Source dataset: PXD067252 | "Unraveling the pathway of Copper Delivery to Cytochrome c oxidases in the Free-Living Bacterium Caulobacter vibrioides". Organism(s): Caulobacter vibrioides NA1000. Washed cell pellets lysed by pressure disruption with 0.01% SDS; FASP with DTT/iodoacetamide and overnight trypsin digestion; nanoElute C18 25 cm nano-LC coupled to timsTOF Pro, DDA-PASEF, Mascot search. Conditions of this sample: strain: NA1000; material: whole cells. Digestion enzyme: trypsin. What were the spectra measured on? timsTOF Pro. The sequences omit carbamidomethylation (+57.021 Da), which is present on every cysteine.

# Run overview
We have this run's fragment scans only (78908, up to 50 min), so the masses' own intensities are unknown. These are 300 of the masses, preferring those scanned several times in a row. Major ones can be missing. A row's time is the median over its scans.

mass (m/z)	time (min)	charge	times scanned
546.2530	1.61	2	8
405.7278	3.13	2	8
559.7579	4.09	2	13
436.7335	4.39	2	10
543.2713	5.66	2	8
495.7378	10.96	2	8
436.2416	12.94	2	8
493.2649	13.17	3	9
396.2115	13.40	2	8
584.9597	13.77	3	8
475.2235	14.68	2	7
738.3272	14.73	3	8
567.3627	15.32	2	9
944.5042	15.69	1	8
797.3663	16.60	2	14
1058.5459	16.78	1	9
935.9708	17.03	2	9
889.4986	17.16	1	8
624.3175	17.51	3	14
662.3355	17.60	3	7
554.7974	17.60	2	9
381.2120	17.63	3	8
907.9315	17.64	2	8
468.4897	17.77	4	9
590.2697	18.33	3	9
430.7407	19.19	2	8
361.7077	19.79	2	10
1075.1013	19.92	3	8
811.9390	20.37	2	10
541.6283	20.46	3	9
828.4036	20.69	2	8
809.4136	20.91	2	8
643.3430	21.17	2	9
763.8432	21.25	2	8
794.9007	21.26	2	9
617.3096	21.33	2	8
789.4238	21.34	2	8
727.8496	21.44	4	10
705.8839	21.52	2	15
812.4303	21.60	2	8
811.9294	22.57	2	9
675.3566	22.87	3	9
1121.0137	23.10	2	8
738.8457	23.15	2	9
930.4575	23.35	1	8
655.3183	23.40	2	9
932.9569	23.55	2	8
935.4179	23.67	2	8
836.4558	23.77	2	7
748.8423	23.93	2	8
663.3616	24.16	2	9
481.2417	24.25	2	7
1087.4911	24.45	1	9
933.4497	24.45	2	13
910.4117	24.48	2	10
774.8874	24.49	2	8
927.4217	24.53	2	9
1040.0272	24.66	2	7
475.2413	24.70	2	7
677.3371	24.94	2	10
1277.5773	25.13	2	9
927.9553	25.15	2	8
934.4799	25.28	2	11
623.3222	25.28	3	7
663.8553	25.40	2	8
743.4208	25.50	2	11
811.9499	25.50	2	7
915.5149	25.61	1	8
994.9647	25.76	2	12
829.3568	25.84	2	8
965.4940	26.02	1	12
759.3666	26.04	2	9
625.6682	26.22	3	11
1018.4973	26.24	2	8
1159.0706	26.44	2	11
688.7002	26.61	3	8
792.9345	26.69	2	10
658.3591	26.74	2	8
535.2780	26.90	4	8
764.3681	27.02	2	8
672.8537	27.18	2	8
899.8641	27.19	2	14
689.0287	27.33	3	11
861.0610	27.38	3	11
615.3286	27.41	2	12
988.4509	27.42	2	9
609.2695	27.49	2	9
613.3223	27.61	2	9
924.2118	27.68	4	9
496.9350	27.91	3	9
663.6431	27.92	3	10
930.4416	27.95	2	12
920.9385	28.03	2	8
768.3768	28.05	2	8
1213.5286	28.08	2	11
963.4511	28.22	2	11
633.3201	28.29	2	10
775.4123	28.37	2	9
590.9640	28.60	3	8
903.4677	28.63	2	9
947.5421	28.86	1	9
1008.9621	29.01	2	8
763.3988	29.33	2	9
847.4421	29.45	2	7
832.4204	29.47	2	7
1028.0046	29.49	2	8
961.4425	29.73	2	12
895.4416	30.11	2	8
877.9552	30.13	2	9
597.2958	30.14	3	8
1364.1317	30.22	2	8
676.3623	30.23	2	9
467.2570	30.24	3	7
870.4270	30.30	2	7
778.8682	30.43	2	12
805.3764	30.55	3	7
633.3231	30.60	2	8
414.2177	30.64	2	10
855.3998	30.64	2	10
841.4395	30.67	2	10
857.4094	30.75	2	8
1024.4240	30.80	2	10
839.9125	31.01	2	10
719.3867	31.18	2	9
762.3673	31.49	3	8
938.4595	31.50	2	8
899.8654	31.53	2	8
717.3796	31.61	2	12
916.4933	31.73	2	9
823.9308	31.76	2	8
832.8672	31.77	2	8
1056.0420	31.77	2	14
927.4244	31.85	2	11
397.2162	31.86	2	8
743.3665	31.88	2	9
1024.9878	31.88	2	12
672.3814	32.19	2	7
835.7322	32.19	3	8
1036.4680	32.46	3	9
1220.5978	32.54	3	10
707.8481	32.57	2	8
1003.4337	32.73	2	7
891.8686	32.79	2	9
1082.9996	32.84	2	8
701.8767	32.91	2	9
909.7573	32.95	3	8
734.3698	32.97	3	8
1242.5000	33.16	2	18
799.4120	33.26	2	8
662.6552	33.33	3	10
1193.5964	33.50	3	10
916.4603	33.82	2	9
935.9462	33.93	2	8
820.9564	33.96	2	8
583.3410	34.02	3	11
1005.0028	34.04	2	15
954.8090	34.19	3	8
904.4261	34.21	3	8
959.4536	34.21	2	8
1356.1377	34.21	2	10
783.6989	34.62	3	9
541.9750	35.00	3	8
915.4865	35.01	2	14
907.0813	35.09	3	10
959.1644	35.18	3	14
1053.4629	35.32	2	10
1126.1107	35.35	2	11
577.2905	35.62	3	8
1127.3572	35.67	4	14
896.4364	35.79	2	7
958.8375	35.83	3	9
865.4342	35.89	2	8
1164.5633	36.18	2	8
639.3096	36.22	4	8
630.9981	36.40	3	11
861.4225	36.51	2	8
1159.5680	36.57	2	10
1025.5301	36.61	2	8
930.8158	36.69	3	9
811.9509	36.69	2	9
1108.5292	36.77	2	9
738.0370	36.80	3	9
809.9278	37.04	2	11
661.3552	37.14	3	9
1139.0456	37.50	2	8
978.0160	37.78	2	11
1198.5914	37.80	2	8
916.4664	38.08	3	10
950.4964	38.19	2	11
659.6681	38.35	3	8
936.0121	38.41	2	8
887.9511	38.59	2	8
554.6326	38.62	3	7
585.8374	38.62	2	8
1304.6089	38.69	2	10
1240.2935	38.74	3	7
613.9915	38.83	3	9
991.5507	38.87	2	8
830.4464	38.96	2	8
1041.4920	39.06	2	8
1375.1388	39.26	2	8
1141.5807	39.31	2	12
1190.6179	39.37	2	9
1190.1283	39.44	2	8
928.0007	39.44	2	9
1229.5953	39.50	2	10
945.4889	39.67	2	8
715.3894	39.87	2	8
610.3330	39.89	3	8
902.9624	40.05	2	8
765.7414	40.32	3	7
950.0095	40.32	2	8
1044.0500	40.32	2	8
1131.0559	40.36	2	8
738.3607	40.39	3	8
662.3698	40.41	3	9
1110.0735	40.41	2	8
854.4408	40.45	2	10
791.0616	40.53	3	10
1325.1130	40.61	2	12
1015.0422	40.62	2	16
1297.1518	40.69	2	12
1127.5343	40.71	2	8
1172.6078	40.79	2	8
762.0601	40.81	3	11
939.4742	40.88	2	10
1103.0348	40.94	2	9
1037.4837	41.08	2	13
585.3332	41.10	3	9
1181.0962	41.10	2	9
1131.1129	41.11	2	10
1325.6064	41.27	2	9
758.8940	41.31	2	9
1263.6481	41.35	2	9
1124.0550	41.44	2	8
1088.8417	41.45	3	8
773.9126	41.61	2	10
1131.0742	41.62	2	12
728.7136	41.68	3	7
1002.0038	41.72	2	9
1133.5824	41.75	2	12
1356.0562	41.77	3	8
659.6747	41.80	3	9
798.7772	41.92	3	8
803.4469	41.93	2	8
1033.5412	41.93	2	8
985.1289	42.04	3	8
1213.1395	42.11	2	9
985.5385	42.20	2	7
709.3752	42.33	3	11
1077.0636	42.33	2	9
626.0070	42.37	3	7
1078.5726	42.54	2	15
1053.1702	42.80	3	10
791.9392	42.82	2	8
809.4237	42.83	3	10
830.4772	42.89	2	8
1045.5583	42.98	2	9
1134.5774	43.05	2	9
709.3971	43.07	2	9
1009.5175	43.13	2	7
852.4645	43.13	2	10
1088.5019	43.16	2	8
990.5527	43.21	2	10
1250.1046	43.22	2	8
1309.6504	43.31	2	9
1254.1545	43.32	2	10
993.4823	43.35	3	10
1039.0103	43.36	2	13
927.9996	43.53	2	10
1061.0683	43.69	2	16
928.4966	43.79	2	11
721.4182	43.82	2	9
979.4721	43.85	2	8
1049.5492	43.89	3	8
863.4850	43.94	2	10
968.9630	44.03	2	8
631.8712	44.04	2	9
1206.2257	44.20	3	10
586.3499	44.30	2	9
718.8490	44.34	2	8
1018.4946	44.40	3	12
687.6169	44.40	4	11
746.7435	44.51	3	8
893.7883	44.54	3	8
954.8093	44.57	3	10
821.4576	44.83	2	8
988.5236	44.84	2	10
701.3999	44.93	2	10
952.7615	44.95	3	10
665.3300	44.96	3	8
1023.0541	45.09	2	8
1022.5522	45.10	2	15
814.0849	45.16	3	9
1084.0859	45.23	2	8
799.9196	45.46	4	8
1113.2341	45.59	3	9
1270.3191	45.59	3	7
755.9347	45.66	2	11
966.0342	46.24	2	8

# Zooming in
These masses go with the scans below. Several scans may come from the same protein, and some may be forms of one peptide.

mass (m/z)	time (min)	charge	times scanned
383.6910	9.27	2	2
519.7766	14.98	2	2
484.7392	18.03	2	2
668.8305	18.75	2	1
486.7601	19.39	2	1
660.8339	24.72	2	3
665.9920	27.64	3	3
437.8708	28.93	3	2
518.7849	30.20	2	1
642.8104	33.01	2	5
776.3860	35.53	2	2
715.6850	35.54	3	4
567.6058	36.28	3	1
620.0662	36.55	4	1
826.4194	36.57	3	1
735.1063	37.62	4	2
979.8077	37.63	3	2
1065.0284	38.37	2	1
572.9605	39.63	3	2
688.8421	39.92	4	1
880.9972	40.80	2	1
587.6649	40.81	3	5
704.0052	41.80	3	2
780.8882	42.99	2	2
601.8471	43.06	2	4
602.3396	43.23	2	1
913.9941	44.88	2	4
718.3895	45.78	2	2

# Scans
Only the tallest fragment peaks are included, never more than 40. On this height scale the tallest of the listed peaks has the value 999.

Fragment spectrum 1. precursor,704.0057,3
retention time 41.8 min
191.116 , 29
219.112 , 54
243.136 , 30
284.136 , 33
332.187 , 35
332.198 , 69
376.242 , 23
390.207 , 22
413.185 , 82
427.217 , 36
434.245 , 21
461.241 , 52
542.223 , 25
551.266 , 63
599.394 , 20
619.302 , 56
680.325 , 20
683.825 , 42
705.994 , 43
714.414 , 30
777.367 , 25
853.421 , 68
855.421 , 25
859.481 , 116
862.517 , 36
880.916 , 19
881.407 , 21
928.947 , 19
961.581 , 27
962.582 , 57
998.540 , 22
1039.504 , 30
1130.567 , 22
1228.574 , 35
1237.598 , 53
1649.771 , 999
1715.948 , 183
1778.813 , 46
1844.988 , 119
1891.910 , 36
Fragment ions: 853.421 = y7, 427.217 = y7^2, 1039.504 = y8, 1237.598 = y10, 619.302 = y10^2, 683.825 = y11^2, 1649.771 = y13, 1778.813 = y14, 1891.910 = y15, 680.325 = y16^3, 219.112 = b2, 332.198 = b3, 461.241 = b4, 880.916 = y14-H2O^2, 881.407 = y14-NH3^2, 191.116 = a2, 243.136 = LE internal, 413.185 = EPW internal, 542.223 = EPWE internal
Proposed sequence: AFLEPWEPTWPEHDLSR, high

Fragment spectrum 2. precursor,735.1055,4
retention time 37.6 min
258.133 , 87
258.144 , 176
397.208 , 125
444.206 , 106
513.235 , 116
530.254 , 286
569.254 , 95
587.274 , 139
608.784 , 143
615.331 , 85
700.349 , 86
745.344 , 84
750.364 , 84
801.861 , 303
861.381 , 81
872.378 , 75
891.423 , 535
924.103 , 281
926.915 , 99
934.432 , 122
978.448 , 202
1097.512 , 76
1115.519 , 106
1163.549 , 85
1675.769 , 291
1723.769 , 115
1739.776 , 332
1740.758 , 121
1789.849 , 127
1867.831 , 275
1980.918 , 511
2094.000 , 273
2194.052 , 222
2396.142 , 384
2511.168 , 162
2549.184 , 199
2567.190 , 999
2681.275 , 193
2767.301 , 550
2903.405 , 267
Fragment ions: 530.254 = y4, 891.423 = y7, 978.448 = y8, 1115.519 = y9, 608.784 = y10^2, 801.861 = y14^2, 1739.776 = y15, 1867.831 = y16, 934.432 = y16^2, 1980.918 = y17, 2094.000 = y18, 2567.190 = y23, 2767.301 = y25, 258.144 = b3, 513.235 = y4-NH3, 1097.512 = y9-H2O, 861.381 = y15-H2O^2, 2549.184 = y23-H2O
Proposed sequence: AVSLGDAETLIQHPASMTHSPYTPEER, very high

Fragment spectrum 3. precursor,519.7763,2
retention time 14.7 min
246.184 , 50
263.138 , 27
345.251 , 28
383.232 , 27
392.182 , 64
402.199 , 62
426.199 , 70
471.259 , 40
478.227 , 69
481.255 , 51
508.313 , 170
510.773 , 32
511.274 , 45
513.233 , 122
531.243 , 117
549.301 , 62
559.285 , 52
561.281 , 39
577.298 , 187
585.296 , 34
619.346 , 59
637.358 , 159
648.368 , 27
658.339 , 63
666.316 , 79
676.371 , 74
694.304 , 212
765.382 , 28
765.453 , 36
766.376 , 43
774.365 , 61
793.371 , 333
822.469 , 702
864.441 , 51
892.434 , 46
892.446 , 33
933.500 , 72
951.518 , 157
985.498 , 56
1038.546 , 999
Fragment ions: 246.184 = y2, 345.251 = y3, 508.313 = y4, 637.358 = y5, 765.453 = y6, 383.232 = y6^2, 822.469 = y7, 951.518 = y8, 402.199 = b4, 531.243 = b5, 694.304 = b6, 793.371 = b7, 892.446 = b8, 619.346 = y5-H2O, 933.500 = y8-H2O, 513.233 = b5-H2O, 666.316 = a6, 765.382 = a7, 510.773 = p-H2O^2, 1038.546 = p, 263.138 = YV internal, 392.182 = EYV internal
Proposed sequence: SEGKEYVVK, very high

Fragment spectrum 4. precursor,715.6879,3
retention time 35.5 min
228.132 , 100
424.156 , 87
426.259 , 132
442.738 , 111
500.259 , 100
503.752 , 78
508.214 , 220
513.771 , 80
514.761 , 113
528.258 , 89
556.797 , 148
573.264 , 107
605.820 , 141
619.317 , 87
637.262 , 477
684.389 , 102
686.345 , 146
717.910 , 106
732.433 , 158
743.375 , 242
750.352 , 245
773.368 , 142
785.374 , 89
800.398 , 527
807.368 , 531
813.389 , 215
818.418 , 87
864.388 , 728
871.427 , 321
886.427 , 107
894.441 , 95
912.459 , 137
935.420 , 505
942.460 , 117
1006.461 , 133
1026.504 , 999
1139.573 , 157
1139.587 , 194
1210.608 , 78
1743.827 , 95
Fragment ions: 508.214 = y4, 637.262 = y5, 750.352 = y6, 807.368 = y7, 864.388 = y8, 935.420 = y9, 1006.461 = y10, 528.258 = b5, 813.389 = b8, 912.459 = b9, 1026.504 = b11, 1139.587 = b12, 605.820 = b13^2, 573.264 = y5-CH4SO, 686.345 = y6-CH4SO, 871.427 = y9-CH4SO, 942.460 = y10-CH4SO, 800.398 = y17-H2O^2, 894.441 = b9-H2O, 500.259 = a5
Proposed sequence: YLGGHGDLVGGIAAGGIEDM[Oxidation]AR, very high

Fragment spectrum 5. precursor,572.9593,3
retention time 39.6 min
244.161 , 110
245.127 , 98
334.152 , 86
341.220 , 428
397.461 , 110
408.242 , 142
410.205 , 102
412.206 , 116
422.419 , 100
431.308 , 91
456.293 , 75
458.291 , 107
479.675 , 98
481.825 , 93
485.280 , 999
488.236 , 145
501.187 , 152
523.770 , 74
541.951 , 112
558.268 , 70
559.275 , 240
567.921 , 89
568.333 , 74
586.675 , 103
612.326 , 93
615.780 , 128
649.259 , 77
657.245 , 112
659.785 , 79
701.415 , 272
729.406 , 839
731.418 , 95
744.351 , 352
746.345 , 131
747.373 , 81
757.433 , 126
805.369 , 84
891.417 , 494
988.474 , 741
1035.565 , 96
Fragment ions: 341.220 = y3, 558.268 = y5, 744.351 = y6, 891.417 = y7, 988.474 = y8, 485.280 = b5, 729.406 = b7, 701.415 = a7, 245.127 = PF internal
Proposed sequence: RLTGGPFPFWGCPPK, high

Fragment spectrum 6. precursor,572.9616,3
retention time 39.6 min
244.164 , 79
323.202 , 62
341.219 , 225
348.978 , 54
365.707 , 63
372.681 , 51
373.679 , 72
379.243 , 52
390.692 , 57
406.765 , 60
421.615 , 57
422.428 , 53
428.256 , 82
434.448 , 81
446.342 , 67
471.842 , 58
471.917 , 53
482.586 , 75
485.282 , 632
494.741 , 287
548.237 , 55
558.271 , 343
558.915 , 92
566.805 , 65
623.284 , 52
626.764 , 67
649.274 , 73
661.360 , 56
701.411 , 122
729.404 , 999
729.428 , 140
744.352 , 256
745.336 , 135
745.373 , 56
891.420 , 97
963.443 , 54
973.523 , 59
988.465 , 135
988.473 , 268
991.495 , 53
The same precursor as scan 5 and at about the same time. Recurring here: that scan's b5, b7, y3, y5, y6, y7 and y8.
Fragment ions: 244.164 = y2, 341.219 = y3, 558.271 = y5, 744.352 = y6, 372.681 = y6^2, 891.420 = y7, 988.473 = y8, 494.741 = y8^2, 428.256 = b4, 485.282 = b5, 729.404 = b7, 973.523 = b9, 701.411 = a7
Proposed sequence: RLTGGPFPFWGCPPK, very high

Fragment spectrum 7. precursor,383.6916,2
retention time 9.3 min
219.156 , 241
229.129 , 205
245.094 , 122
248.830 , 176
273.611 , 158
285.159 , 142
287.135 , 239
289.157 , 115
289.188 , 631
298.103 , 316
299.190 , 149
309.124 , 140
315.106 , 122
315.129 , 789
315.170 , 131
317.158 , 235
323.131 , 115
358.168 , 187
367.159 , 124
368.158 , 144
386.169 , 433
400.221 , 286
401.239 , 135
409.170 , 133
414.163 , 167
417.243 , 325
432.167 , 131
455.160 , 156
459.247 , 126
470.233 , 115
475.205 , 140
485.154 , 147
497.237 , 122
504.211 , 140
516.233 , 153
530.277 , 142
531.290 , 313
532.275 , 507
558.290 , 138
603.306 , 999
Fragment ions: 289.188 = y3, 417.243 = y4, 532.275 = y5, 603.306 = y6, 400.221 = y4-NH3, 315.129 = ADQ internal, 386.169 = ADQA internal
Proposed sequence: YADQAAK, very high

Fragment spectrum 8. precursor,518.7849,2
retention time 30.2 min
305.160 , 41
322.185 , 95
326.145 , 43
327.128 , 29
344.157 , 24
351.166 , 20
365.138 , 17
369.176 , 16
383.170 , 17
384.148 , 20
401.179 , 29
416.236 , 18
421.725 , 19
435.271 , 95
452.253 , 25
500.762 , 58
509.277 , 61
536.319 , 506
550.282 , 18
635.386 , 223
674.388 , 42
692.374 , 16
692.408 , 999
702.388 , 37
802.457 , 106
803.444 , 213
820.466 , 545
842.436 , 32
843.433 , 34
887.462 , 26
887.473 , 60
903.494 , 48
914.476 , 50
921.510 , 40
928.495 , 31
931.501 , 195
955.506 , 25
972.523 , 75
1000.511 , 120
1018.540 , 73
Fragment ions: nothing assigned
Proposed sequence: not identified
Seems to contain ions of: NTQGVTIFR [z=2] - 322.185 = y2, 344.157 = b3, 401.179 = b4, 435.271 = y3, 536.319 = y4, 635.386 = y5, 692.408 = y6, 820.466 = y7, 921.510 = y8

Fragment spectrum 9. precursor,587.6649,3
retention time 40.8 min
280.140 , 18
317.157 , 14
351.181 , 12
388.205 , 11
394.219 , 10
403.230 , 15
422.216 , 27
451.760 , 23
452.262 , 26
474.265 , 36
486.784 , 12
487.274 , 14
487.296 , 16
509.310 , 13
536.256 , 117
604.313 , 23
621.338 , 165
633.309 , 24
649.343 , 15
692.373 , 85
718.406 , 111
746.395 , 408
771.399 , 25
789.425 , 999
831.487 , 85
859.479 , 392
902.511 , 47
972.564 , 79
Fragment ions: 403.230 = y3, 474.265 = y4, 621.338 = y5, 692.373 = y6, 789.425 = y7, 902.511 = y8, 451.760 = y8^2, 280.140 = b3, 351.181 = b4, 422.216 = b5, 536.256 = b7, 633.309 = b8, 317.157 = b8^2, 746.395 = b9, 859.479 = b10, 972.564 = b11, 486.784 = b11^2, 604.313 = y5-NH3, 394.219 = a5, 831.487 = a10, 452.262 = y8^2+i
Proposed sequence: AAHAAGGPLLIPAFAVER, very high

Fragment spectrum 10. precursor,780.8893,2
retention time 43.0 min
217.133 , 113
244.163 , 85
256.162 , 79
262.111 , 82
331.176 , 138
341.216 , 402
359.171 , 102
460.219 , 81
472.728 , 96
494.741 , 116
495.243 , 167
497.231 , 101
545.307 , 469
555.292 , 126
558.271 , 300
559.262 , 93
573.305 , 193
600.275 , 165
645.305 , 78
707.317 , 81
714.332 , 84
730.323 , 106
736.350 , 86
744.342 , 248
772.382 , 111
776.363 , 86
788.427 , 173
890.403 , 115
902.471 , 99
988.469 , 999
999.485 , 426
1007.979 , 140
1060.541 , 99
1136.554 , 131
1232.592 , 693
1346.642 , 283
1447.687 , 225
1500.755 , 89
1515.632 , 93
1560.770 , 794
Compared with scan 5, the neutral mass is about 156.09 Da lighter. The peaks in common include scan 5's y3, y5, y6 and y8. Shifted by that mass: that scan's b7 to 573.305 (b6 here).
Fragment ions: 244.163 = y2, 341.216 = y3, 558.271 = y5, 744.342 = y6, 988.469 = y8, 494.741 = y8^2, 1232.592 = y10, 645.305 = y11^2, 1346.642 = y12, 1447.687 = y13, 573.305 = b6, 1060.541 = b10, 555.292 = b6-H2O, 545.307 = a6, 772.382 = p-NH3^2, 1560.770 = p, 359.171 = GGPF internal
Proposed sequence: LTGGPFPFWGCPPK, very high

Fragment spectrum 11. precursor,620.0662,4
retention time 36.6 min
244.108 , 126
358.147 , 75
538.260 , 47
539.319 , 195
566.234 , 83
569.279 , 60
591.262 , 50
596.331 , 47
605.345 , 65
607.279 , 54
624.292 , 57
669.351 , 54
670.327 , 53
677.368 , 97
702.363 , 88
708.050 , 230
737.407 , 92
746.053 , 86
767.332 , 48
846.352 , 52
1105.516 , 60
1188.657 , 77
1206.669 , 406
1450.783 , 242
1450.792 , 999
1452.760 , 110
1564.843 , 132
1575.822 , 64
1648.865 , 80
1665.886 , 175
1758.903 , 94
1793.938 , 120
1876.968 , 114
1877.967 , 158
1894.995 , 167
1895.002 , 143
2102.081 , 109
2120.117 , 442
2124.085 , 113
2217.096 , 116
Fragment ions: 737.407 = y6, 539.319 = y9^2, 1206.669 = y10, 677.368 = y11^2, 1450.792 = y12, 1564.843 = y13, 1665.886 = y14, 1793.938 = y15, 1894.995 = y16, 2120.117 = y18, 244.108 = b2, 358.147 = b3, 1188.657 = y10-H2O, 1648.865 = y14-NH3, 1876.968 = y16-H2O, 1877.967 = y16-NH3, 2102.081 = y18-H2O, 2217.096 = y19-NH3, 566.234 = b5-NH3
Proposed sequence: GWNPQTQTNPFEALRPSQHLR, very high

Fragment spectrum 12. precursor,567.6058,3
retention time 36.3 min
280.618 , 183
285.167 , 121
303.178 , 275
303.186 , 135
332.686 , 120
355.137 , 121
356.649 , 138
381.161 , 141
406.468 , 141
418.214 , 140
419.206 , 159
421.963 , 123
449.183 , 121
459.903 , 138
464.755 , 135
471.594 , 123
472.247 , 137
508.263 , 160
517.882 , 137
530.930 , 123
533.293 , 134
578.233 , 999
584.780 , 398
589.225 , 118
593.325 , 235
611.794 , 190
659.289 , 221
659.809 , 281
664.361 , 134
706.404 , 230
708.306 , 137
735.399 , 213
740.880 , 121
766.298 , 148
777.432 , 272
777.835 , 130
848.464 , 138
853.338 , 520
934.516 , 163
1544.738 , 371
Fragment ions: 303.178 = y3, 578.233 = y5, 355.137 = y6^2, 766.298 = y7, 853.338 = y8, 381.161 = b3, 593.325 = b5, 706.404 = b6, 777.432 = b7, 848.464 = b8, 285.167 = y3-H2O, 280.618 = y5-H2O^2
Proposed sequence: GWHVILAASGMCDAGR, very high

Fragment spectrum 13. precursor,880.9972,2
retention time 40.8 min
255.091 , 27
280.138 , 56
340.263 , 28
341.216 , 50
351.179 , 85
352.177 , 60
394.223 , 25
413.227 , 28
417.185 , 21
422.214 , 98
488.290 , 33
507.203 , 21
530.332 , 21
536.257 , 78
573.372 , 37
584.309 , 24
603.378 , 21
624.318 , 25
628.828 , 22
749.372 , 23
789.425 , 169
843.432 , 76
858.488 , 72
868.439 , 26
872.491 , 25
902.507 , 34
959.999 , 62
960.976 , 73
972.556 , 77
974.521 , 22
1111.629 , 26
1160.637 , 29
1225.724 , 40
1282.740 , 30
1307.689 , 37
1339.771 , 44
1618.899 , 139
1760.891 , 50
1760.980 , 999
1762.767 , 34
The same neutral mass as scan 9, in a different charge state and at about the same time. Recurring here: that scan's b3, b4, b5, b7, b11, y7 and y8.
Fragment ions: 789.425 = y7, 902.507 = y8, 1225.724 = y11, 1282.740 = y12, 1339.771 = y13, 1618.899 = y16, 280.138 = b3, 351.179 = b4, 422.214 = b5, 536.257 = b7, 972.556 = b11, 872.491 = p-NH3^2, 1760.980 = p
Proposed sequence: AAHAAGGPLLIPAFAVER, high

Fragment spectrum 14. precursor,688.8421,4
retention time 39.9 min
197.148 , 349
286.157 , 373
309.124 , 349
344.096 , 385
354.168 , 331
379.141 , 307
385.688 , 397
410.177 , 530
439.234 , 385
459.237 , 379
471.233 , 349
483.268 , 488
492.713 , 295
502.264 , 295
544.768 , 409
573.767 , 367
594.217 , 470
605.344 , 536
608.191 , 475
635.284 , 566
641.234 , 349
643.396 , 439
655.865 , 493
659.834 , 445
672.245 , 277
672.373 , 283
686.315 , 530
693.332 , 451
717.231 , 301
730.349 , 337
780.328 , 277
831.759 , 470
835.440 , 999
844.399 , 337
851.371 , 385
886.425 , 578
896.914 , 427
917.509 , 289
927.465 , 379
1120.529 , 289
Fragment ions: 643.396 = y5, 605.344 = y10^2, 655.865 = y11^2, 835.440 = y14^2, 659.834 = y22^4, 780.328 = b6-NH3, 851.371 = b7-NH3
Proposed sequence: DFDKQYADVMIDTHQSTLNLLQR with an M+1 precursor, low

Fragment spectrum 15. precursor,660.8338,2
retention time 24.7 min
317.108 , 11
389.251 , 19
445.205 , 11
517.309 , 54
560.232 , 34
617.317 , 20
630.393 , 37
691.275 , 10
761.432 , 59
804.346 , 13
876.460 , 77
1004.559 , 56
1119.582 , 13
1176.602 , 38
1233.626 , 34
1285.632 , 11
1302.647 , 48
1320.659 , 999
Fragment ions: 389.251 = y3, 517.309 = y4, 630.393 = y5, 761.432 = y6, 876.460 = y7, 1004.559 = y8, 1119.582 = y9, 1176.602 = y10, 1233.626 = y11, 617.317 = y11^2, 317.108 = b4, 445.205 = b5, 560.232 = b6, 691.275 = b7, 804.346 = b8, 1320.659 = p
Proposed sequence: SGGDKDMIQTLR, very high

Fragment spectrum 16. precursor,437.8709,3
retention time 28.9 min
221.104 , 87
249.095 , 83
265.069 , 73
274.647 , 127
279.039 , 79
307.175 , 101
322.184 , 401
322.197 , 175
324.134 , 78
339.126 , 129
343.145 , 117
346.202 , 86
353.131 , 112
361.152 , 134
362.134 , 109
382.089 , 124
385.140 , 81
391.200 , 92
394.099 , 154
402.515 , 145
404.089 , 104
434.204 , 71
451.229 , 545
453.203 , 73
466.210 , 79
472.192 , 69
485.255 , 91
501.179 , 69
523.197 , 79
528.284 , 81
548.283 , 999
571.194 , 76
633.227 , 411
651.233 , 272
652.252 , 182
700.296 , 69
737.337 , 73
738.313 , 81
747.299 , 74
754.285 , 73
Fragment ions: 322.184 = y2, 451.229 = y3, 548.283 = y4, 274.647 = y4^2, 324.134 = b3, 651.233 = b6, 434.204 = y3-NH3, 249.095 = b2-H2O, 633.227 = b6-H2O
Proposed sequence: EHGPDDLPEFR, very high

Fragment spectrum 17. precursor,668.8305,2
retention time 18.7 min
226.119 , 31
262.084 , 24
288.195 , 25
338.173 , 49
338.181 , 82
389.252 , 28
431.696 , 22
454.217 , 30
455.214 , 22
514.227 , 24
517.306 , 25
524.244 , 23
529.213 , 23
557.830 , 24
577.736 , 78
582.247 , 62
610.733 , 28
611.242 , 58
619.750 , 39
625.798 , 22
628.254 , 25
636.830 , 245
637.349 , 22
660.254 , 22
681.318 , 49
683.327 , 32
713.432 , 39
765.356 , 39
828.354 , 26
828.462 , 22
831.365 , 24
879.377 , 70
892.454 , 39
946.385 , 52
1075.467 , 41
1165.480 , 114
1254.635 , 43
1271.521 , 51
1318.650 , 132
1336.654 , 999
Compared with scan 15, this peptide measures about 15.99 Da heavier. Shared peaks include that scan's y3 and y4. Moved by the same mass: scan 15's y7 to 892.454.
Fragment ions: 389.252 = y3, 517.306 = y4, 892.454 = y7, 713.432 = y6-CH4SO, 828.462 = y7-CH4SO, 636.830 = p-CH4SO^2, 1336.654 = p
Proposed sequence: SGGDKDM[Oxidation]IQTLR, high

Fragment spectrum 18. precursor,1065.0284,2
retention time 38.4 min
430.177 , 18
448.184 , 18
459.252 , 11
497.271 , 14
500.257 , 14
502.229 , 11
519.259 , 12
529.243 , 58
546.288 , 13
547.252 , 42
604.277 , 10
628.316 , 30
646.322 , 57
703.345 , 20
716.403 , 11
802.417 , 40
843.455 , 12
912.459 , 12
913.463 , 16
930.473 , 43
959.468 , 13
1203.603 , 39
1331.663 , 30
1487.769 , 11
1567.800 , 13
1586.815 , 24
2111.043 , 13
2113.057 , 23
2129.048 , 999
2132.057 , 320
Fragment ions: 912.459 = b9, 2129.048 = p
Proposed sequence: YLGGHGDLVGGIAAGGIEDMAR, low

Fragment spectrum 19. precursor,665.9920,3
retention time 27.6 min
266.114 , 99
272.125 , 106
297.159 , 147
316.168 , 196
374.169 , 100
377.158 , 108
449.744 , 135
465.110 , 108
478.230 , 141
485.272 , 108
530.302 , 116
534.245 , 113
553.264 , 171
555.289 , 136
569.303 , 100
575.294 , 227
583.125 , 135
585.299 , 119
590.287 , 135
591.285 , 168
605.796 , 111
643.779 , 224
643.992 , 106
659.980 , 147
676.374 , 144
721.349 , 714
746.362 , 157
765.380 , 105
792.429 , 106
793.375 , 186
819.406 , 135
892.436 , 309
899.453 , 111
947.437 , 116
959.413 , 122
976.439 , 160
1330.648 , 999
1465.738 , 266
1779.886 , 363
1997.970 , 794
Relative to scan 3, the neutral mass is about 957.42 Da heavier. Recurring here: scan 3's b7 and b8. Moved by the same mass: scan 3's y4 to 1465.738 (y12 here), y7 to 1779.886 (y15 here).
Fragment ions: 590.287 = y4, 976.439 = y8, 1465.738 = y12, 1779.886 = y15, 793.375 = b7, 892.436 = b8, 959.413 = y8-NH3, 765.380 = a7, 659.980 = p-H2O^3, 272.125 = GDV internal, 478.230 = GKEY internal
Proposed sequence: SEGKEYVVKDGDVMHFR, high

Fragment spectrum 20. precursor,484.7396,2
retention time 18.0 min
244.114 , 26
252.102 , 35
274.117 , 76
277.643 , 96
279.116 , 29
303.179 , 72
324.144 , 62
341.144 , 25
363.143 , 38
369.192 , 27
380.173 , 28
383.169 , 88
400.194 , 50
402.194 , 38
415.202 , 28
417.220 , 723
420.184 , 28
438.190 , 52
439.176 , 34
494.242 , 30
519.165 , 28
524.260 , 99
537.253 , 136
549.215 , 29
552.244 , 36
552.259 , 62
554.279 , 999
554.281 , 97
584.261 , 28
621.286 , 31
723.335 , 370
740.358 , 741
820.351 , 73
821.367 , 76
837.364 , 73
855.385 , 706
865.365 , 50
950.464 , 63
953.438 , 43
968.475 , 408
Fragment ions: 303.179 = y2, 417.220 = y3, 554.279 = y4, 277.643 = y4^2, 740.358 = y5, 855.385 = y6, 415.202 = b3, 552.259 = b4, 400.194 = y3-NH3, 537.253 = y4-NH3, 723.335 = y5-NH3, 524.260 = a4, 968.475 = p, 324.144 = WH internal, 438.190 = WHN internal
Proposed sequence: LDWHNQR, very high

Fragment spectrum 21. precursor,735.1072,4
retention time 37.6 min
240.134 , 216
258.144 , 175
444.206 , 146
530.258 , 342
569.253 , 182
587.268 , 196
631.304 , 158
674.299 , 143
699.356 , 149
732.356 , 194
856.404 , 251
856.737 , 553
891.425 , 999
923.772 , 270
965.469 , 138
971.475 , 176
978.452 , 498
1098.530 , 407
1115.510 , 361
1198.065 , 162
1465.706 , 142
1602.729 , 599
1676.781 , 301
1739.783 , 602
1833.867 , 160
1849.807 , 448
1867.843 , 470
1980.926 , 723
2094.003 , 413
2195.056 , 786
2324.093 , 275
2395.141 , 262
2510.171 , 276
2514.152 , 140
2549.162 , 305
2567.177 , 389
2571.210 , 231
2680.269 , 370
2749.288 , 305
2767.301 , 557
The same precursor as scan 2 and at about the same time. Recurring here: scan 2's y8, y9, y15, y16, y17, y18, y23 and y25.
Fragment ions: 530.258 = y4, 631.304 = y5, 891.425 = y7, 978.452 = y8, 1115.510 = y9, 674.299 = y11^2, 1602.729 = y14, 1739.783 = y15, 1867.843 = y16, 1980.926 = y17, 2094.003 = y18, 2195.056 = y19, 732.356 = y19^3, 2324.093 = y20, 2395.141 = y21, 1198.065 = y21^2, 2510.171 = y22, 2567.177 = y23, 856.404 = y23^3, 2680.269 = y24, 2767.301 = y25, 258.144 = b3, 1849.807 = y16-H2O, 2549.162 = y23-H2O, 2749.288 = y25-H2O, 240.134 = b3-H2O, 971.475 = b19-H2O^2, 856.737 = y23^3+i
Proposed sequence: AVSLGDAETLIQHPASMTHSPYTPEER, very high

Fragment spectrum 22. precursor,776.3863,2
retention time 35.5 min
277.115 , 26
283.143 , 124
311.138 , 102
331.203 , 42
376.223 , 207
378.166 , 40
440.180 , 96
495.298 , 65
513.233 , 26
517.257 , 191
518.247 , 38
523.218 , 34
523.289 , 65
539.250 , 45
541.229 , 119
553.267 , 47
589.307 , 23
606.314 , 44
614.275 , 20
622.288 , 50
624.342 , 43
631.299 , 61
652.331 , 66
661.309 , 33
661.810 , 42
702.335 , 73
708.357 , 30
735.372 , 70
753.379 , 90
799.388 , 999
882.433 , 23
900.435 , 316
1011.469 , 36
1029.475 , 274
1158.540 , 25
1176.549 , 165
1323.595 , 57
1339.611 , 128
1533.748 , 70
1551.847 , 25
Fragment ions: 517.257 = y4, 631.299 = y5, 702.335 = y6, 799.388 = y7, 900.435 = y8, 1029.475 = y9, 1176.549 = y10, 1339.611 = y11, 376.223 = b3, 523.289 = b4, 652.331 = b5, 753.379 = b6, 614.275 = y5-NH3, 882.433 = y8-H2O, 1011.469 = y9-H2O, 1158.540 = y10-H2O, 661.309 = y11-H2O^2, 735.372 = b6-H2O, 495.298 = a4, 624.342 = a5, 283.143 = YF-CO internal, 311.138 = YF internal, 378.166 = FET internal, 440.180 = YFE internal, 539.250 = VYFE internal, 541.229 = YFET internal, 661.810 = y11-H2O^2+i
Proposed sequence: IVYFETPANPNMR, very high

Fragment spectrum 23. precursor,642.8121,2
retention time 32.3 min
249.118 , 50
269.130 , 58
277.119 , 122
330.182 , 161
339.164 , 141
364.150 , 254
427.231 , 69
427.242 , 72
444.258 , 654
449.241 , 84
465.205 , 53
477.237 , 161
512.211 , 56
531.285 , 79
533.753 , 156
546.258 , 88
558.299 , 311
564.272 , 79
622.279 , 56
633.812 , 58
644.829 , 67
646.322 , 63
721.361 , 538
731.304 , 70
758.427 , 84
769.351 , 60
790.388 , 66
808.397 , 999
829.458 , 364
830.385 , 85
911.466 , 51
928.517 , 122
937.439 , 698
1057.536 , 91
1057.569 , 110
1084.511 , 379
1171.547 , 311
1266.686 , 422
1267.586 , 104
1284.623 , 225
Fragment ions: 444.258 = y4, 558.299 = y5, 721.361 = y6, 808.397 = y7, 937.439 = y8, 1084.511 = y9, 1171.547 = y10, 477.237 = b4, 564.272 = b5, 427.231 = y4-NH3, 790.388 = y7-H2O, 533.753 = y9-H2O^2, 330.182 = b3-H2O, 546.258 = b5-H2O, 449.241 = a4, 633.812 = p-H2O^2, 1284.623 = p, 277.119 = FE internal, 364.150 = SFE internal
Proposed sequence: LSFESYNPATR, very high

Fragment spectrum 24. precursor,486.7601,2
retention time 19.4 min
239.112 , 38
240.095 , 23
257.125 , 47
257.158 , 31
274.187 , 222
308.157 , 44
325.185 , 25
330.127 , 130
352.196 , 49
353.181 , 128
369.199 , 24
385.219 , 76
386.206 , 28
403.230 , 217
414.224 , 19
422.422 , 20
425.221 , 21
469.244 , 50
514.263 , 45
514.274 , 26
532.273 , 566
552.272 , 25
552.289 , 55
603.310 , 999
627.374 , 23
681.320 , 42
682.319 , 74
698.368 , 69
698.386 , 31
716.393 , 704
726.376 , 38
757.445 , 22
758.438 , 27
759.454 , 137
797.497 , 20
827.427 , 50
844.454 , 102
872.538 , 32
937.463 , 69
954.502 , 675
Fragment ions: 274.187 = y2, 403.230 = y3, 532.273 = y4, 603.310 = y5, 716.393 = y6, 844.454 = y7, 257.125 = b2, 257.158 = y2-NH3, 385.219 = y3-H2O, 386.206 = y3-NH3, 514.263 = y4-H2O, 698.386 = y6-H2O, 827.427 = y7-NH3, 239.112 = b2-H2O, 240.095 = b2-NH3, 352.196 = b3-H2O, 353.181 = b3-NH3, 552.272 = b5-H2O, 681.320 = b6-H2O, 330.127 = AEE internal
Proposed sequence: QQLAEEVR, very high

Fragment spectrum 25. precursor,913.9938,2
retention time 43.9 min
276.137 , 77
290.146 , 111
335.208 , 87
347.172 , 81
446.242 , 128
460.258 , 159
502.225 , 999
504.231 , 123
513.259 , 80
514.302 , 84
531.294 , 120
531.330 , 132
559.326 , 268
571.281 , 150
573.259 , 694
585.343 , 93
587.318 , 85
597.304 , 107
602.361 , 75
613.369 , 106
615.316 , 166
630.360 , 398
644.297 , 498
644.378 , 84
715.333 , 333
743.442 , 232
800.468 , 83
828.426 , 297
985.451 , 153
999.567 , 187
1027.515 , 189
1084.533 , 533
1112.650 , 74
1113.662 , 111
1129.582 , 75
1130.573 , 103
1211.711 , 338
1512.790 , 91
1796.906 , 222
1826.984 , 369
Fragment ions: 290.146 = y2, 502.225 = y4, 573.259 = y5, 644.297 = y6, 715.333 = y7, 828.426 = y8, 1027.515 = y10, 1084.533 = y11, 446.242 = b4, 559.326 = b5, 630.360 = b6, 743.442 = b7, 800.468 = b8, 999.567 = b10, 1112.650 = b11, 531.330 = a5, 1826.984 = p, 276.137 = FQ internal, 347.172 = AFQ internal, 460.258 = AFQL internal
Proposed sequence: VAFQLALGQALAAAPDDR, very high

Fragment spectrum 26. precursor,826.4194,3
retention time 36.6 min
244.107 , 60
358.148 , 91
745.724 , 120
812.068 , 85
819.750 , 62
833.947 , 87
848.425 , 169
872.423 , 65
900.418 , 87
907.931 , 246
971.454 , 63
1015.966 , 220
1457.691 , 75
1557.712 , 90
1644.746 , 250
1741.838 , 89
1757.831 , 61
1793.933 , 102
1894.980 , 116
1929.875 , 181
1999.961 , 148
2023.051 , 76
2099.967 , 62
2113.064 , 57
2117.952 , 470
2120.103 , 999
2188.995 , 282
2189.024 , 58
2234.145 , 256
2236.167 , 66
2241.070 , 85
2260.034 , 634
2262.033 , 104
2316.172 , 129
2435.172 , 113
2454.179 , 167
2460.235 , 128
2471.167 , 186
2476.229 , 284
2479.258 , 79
Same neutral mass as scan 11, at another charge and at about the same time. Recurring here: scan 11's b2, b3, y15, y16 and y18.
Fragment ions: 1793.933 = y15, 1894.980 = y16, 2023.051 = y17, 2120.103 = y18, 2234.145 = y19, 244.107 = b2, 358.148 = b3
Proposed sequence: GWNPQTQTNPFEALRPSQHLR, high

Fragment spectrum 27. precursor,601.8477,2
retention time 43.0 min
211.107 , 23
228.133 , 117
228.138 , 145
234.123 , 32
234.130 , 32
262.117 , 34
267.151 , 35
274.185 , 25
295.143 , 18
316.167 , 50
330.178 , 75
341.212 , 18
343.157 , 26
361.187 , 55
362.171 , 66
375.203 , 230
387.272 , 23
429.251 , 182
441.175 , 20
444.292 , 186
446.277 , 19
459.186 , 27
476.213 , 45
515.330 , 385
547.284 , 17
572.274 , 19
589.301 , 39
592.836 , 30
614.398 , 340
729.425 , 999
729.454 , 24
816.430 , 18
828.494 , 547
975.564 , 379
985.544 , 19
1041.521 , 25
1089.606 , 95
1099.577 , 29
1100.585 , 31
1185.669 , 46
Fragment ions: 274.185 = y2, 387.272 = y3, 444.292 = y4, 515.330 = y5, 614.398 = y6, 729.425 = y7, 828.494 = y8, 975.564 = y9, 1089.606 = y10, 228.133 = b2, 375.203 = b3, 589.301 = b5, 816.430 = b8, 211.107 = b2-NH3, 572.274 = b5-NH3, 234.123 = NF-CO internal, 262.117 = NF internal, 361.187 = NFV internal, 362.171 = FVD internal, 476.213 = NFVD internal
Proposed sequence: INFVDVAGLVR, very high

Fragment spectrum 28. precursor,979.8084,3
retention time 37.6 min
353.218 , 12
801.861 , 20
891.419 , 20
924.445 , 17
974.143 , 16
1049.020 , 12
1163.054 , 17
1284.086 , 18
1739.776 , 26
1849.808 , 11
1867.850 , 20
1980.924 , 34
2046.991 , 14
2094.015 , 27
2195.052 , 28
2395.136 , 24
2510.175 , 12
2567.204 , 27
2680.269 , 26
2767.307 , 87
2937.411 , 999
Same neutral mass as scan 21, in a different charge state and at about the same time. Recurring here: that scan's y17, y18, y19, y21, y22, y23, y24 and y25.
Fragment ions: 891.419 = y7, 801.861 = y14^2, 1739.776 = y15, 1867.850 = y16, 1980.924 = y17, 2094.015 = y18, 2195.052 = y19, 2395.136 = y21, 2510.175 = y22, 2567.204 = y23, 1284.086 = y23^2, 2680.269 = y24, 2767.307 = y25, 2046.991 = b20, 1849.808 = y16-H2O, 353.218 = b4-H2O, 974.143 = p-NH3^3, 2937.411 = p
Proposed sequence: AVSLGDAETLIQHPASMTHSPYTPEER, high

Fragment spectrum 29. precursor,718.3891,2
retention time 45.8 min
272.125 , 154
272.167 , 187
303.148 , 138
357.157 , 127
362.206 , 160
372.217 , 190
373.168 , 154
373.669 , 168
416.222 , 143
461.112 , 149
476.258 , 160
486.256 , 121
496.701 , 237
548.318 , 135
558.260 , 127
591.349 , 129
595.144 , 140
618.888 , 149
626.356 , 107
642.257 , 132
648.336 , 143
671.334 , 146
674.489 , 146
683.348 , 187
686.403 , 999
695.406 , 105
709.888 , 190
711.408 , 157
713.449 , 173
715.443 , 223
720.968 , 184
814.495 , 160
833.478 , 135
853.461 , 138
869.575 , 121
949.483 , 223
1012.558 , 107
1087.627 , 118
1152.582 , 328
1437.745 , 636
Fragment ions: 272.167 = y2, 476.258 = y4, 686.403 = y6, 833.478 = y7, 1152.582 = y10, 709.888 = p-NH3^2
Proposed sequence: ALVGFDFPLGFPR, high

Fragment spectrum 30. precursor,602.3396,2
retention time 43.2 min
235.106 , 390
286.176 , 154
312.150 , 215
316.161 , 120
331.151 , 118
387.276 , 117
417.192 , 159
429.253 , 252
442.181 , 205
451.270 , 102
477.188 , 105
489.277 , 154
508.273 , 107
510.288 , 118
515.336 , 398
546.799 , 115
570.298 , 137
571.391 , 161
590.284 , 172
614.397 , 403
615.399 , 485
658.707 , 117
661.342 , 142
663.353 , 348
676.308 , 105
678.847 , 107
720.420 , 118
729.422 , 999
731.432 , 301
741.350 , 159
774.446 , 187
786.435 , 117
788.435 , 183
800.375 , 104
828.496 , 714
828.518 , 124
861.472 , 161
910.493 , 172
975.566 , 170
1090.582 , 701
Relative to scan 27, the neutral mass is about 0.98 Da heavier. Recurring here: scan 27's y3, y5, y6, y7, y8 and y9. Moved by the same mass: that scan's b5 to 590.284, y10 to 1090.582.
Fragment ions: 387.276 = y3, 515.336 = y5, 614.397 = y6, 729.422 = y7, 828.496 = y8, 975.566 = y9, 1090.582 = y10, 590.284 = b5, 800.375 = b8-NH3
Proposed sequence: IN[Deamidated]FVDVAGLVR, very high

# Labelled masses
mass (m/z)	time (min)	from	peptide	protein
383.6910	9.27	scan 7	YADQAAK	Molybdopterin-guanine dinucleotide biosynthesis protein A (A0A0H3C9I1)
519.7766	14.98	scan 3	SEGKEYVVK	ychF
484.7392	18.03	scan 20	LDWHNQR	Metallo-beta-lactamase protein (A0A0H3C7Z2)
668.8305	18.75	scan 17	SGGDKDM[Oxidation]IQTLR	ychF
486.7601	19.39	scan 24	QQLAEEVR	Metallo-beta-lactamase protein (A0A0H3C7Z2)
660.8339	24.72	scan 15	SGGDKDMIQTLR	ychF
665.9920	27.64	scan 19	SEGKEYVVKDGDVMHFR	ychF
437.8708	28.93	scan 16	EHGPDDLPEFR	Molybdopterin-guanine dinucleotide biosynthesis protein A (A0A0H3C9I1)
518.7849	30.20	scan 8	unknown	-
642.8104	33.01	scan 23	LSFESYNPATR	Molybdopterin-guanine dinucleotide biosynthesis protein A (A0A0H3C9I1)
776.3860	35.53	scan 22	IVYFETPANPNMR	L-methionine gamma-lyase (A0A0H3CCV9)
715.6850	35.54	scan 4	YLGGHGDLVGGIAAGGIEDM[Oxidation]AR	L-methionine gamma-lyase (A0A0H3CCV9)
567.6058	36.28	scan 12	GWHVILAASGMCDAGR	Metallo-beta-lactamase protein (A0A0H3C7Z2)
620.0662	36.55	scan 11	GWNPQTQTNPFEALRPSQHLR	Metallo-beta-lactamase protein (A0A0H3C7Z2)
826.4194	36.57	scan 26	GWNPQTQTNPFEALRPSQHLR	Metallo-beta-lactamase protein (A0A0H3C7Z2)
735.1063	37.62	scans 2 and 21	AVSLGDAETLIQHPASMTHSPYTPEER	L-methionine gamma-lyase (A0A0H3CCV9)
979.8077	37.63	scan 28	AVSLGDAETLIQHPASMTHSPYTPEER	L-methionine gamma-lyase (A0A0H3CCV9)
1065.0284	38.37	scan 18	YLGGHGDLVGGIAAGGIEDMAR (uncertain)	L-methionine gamma-lyase (A0A0H3CCV9), if the peptide is right
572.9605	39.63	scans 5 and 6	RLTGGPFPFWGCPPK	Molybdopterin-guanine dinucleotide biosynthesis protein A (A0A0H3C9I1)
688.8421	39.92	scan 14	DFDKQYADVMIDTHQSTLNLLQR with an M+1 precursor (uncertain)	Outer membrane protein (A0A0H3CFM0), if the peptide is right
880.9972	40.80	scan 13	AAHAAGGPLLIPAFAVER	Metallo-beta-lactamase protein (A0A0H3C7Z2)
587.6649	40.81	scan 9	AAHAAGGPLLIPAFAVER	Metallo-beta-lactamase protein (A0A0H3C7Z2)
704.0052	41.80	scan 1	AFLEPWEPTWPEHDLSR	Ribosomal-protein-S5-alanine acetyltransferase (A0A0H3CF45)
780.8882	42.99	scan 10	LTGGPFPFWGCPPK	Molybdopterin-guanine dinucleotide biosynthesis protein A (A0A0H3C9I1)
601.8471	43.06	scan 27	INFVDVAGLVR	ychF
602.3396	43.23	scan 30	IN[Deamidated]FVDVAGLVR	ychF
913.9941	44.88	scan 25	VAFQLALGQALAAAPDDR	Metallo-beta-lactamase protein (A0A0H3C7Z2)
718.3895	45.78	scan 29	ALVGFDFPLGFPR	Molybdopterin-guanine dinucleotide biosynthesis protein A (A0A0H3C9I1)

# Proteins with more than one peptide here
- Scans 2, 4, 21, 22 and 28: 3 peptides of L-methionine gamma-lyase (CCNA_03271, A0A0H3CCV9). These scans cover residues 151-163, 210-231 and 336-362 of its 401 residues. Scan 18 may belong here too.
- Scans 3, 15, 17, 19, 27 and 30: 4 peptides of Ribosome-binding ATPase YchF (ychF, A0A0H3C709). These scans cover residues 69-79, 154-165 and 347-363 of its 366 residues.
- Scans 5, 6, 7, 10, 16, 23 and 29: 6 peptides of Molybdopterin-guanine dinucleotide biosynthesis protein A (CCNA_02098, A0A0H3C9I1). These scans cover residues 39-49, 70-82, 127-141 and 154-171 of its 298 residues.
- Scans 9, 11, 12, 13, 20, 24, 25 and 26: 6 peptides of Metallo-beta-lactamase protein (CCNA_00854, A0A0H3C7Z2). These scans cover residues 231-256, 296-316, 332-347 and 489-513 of its 530 residues.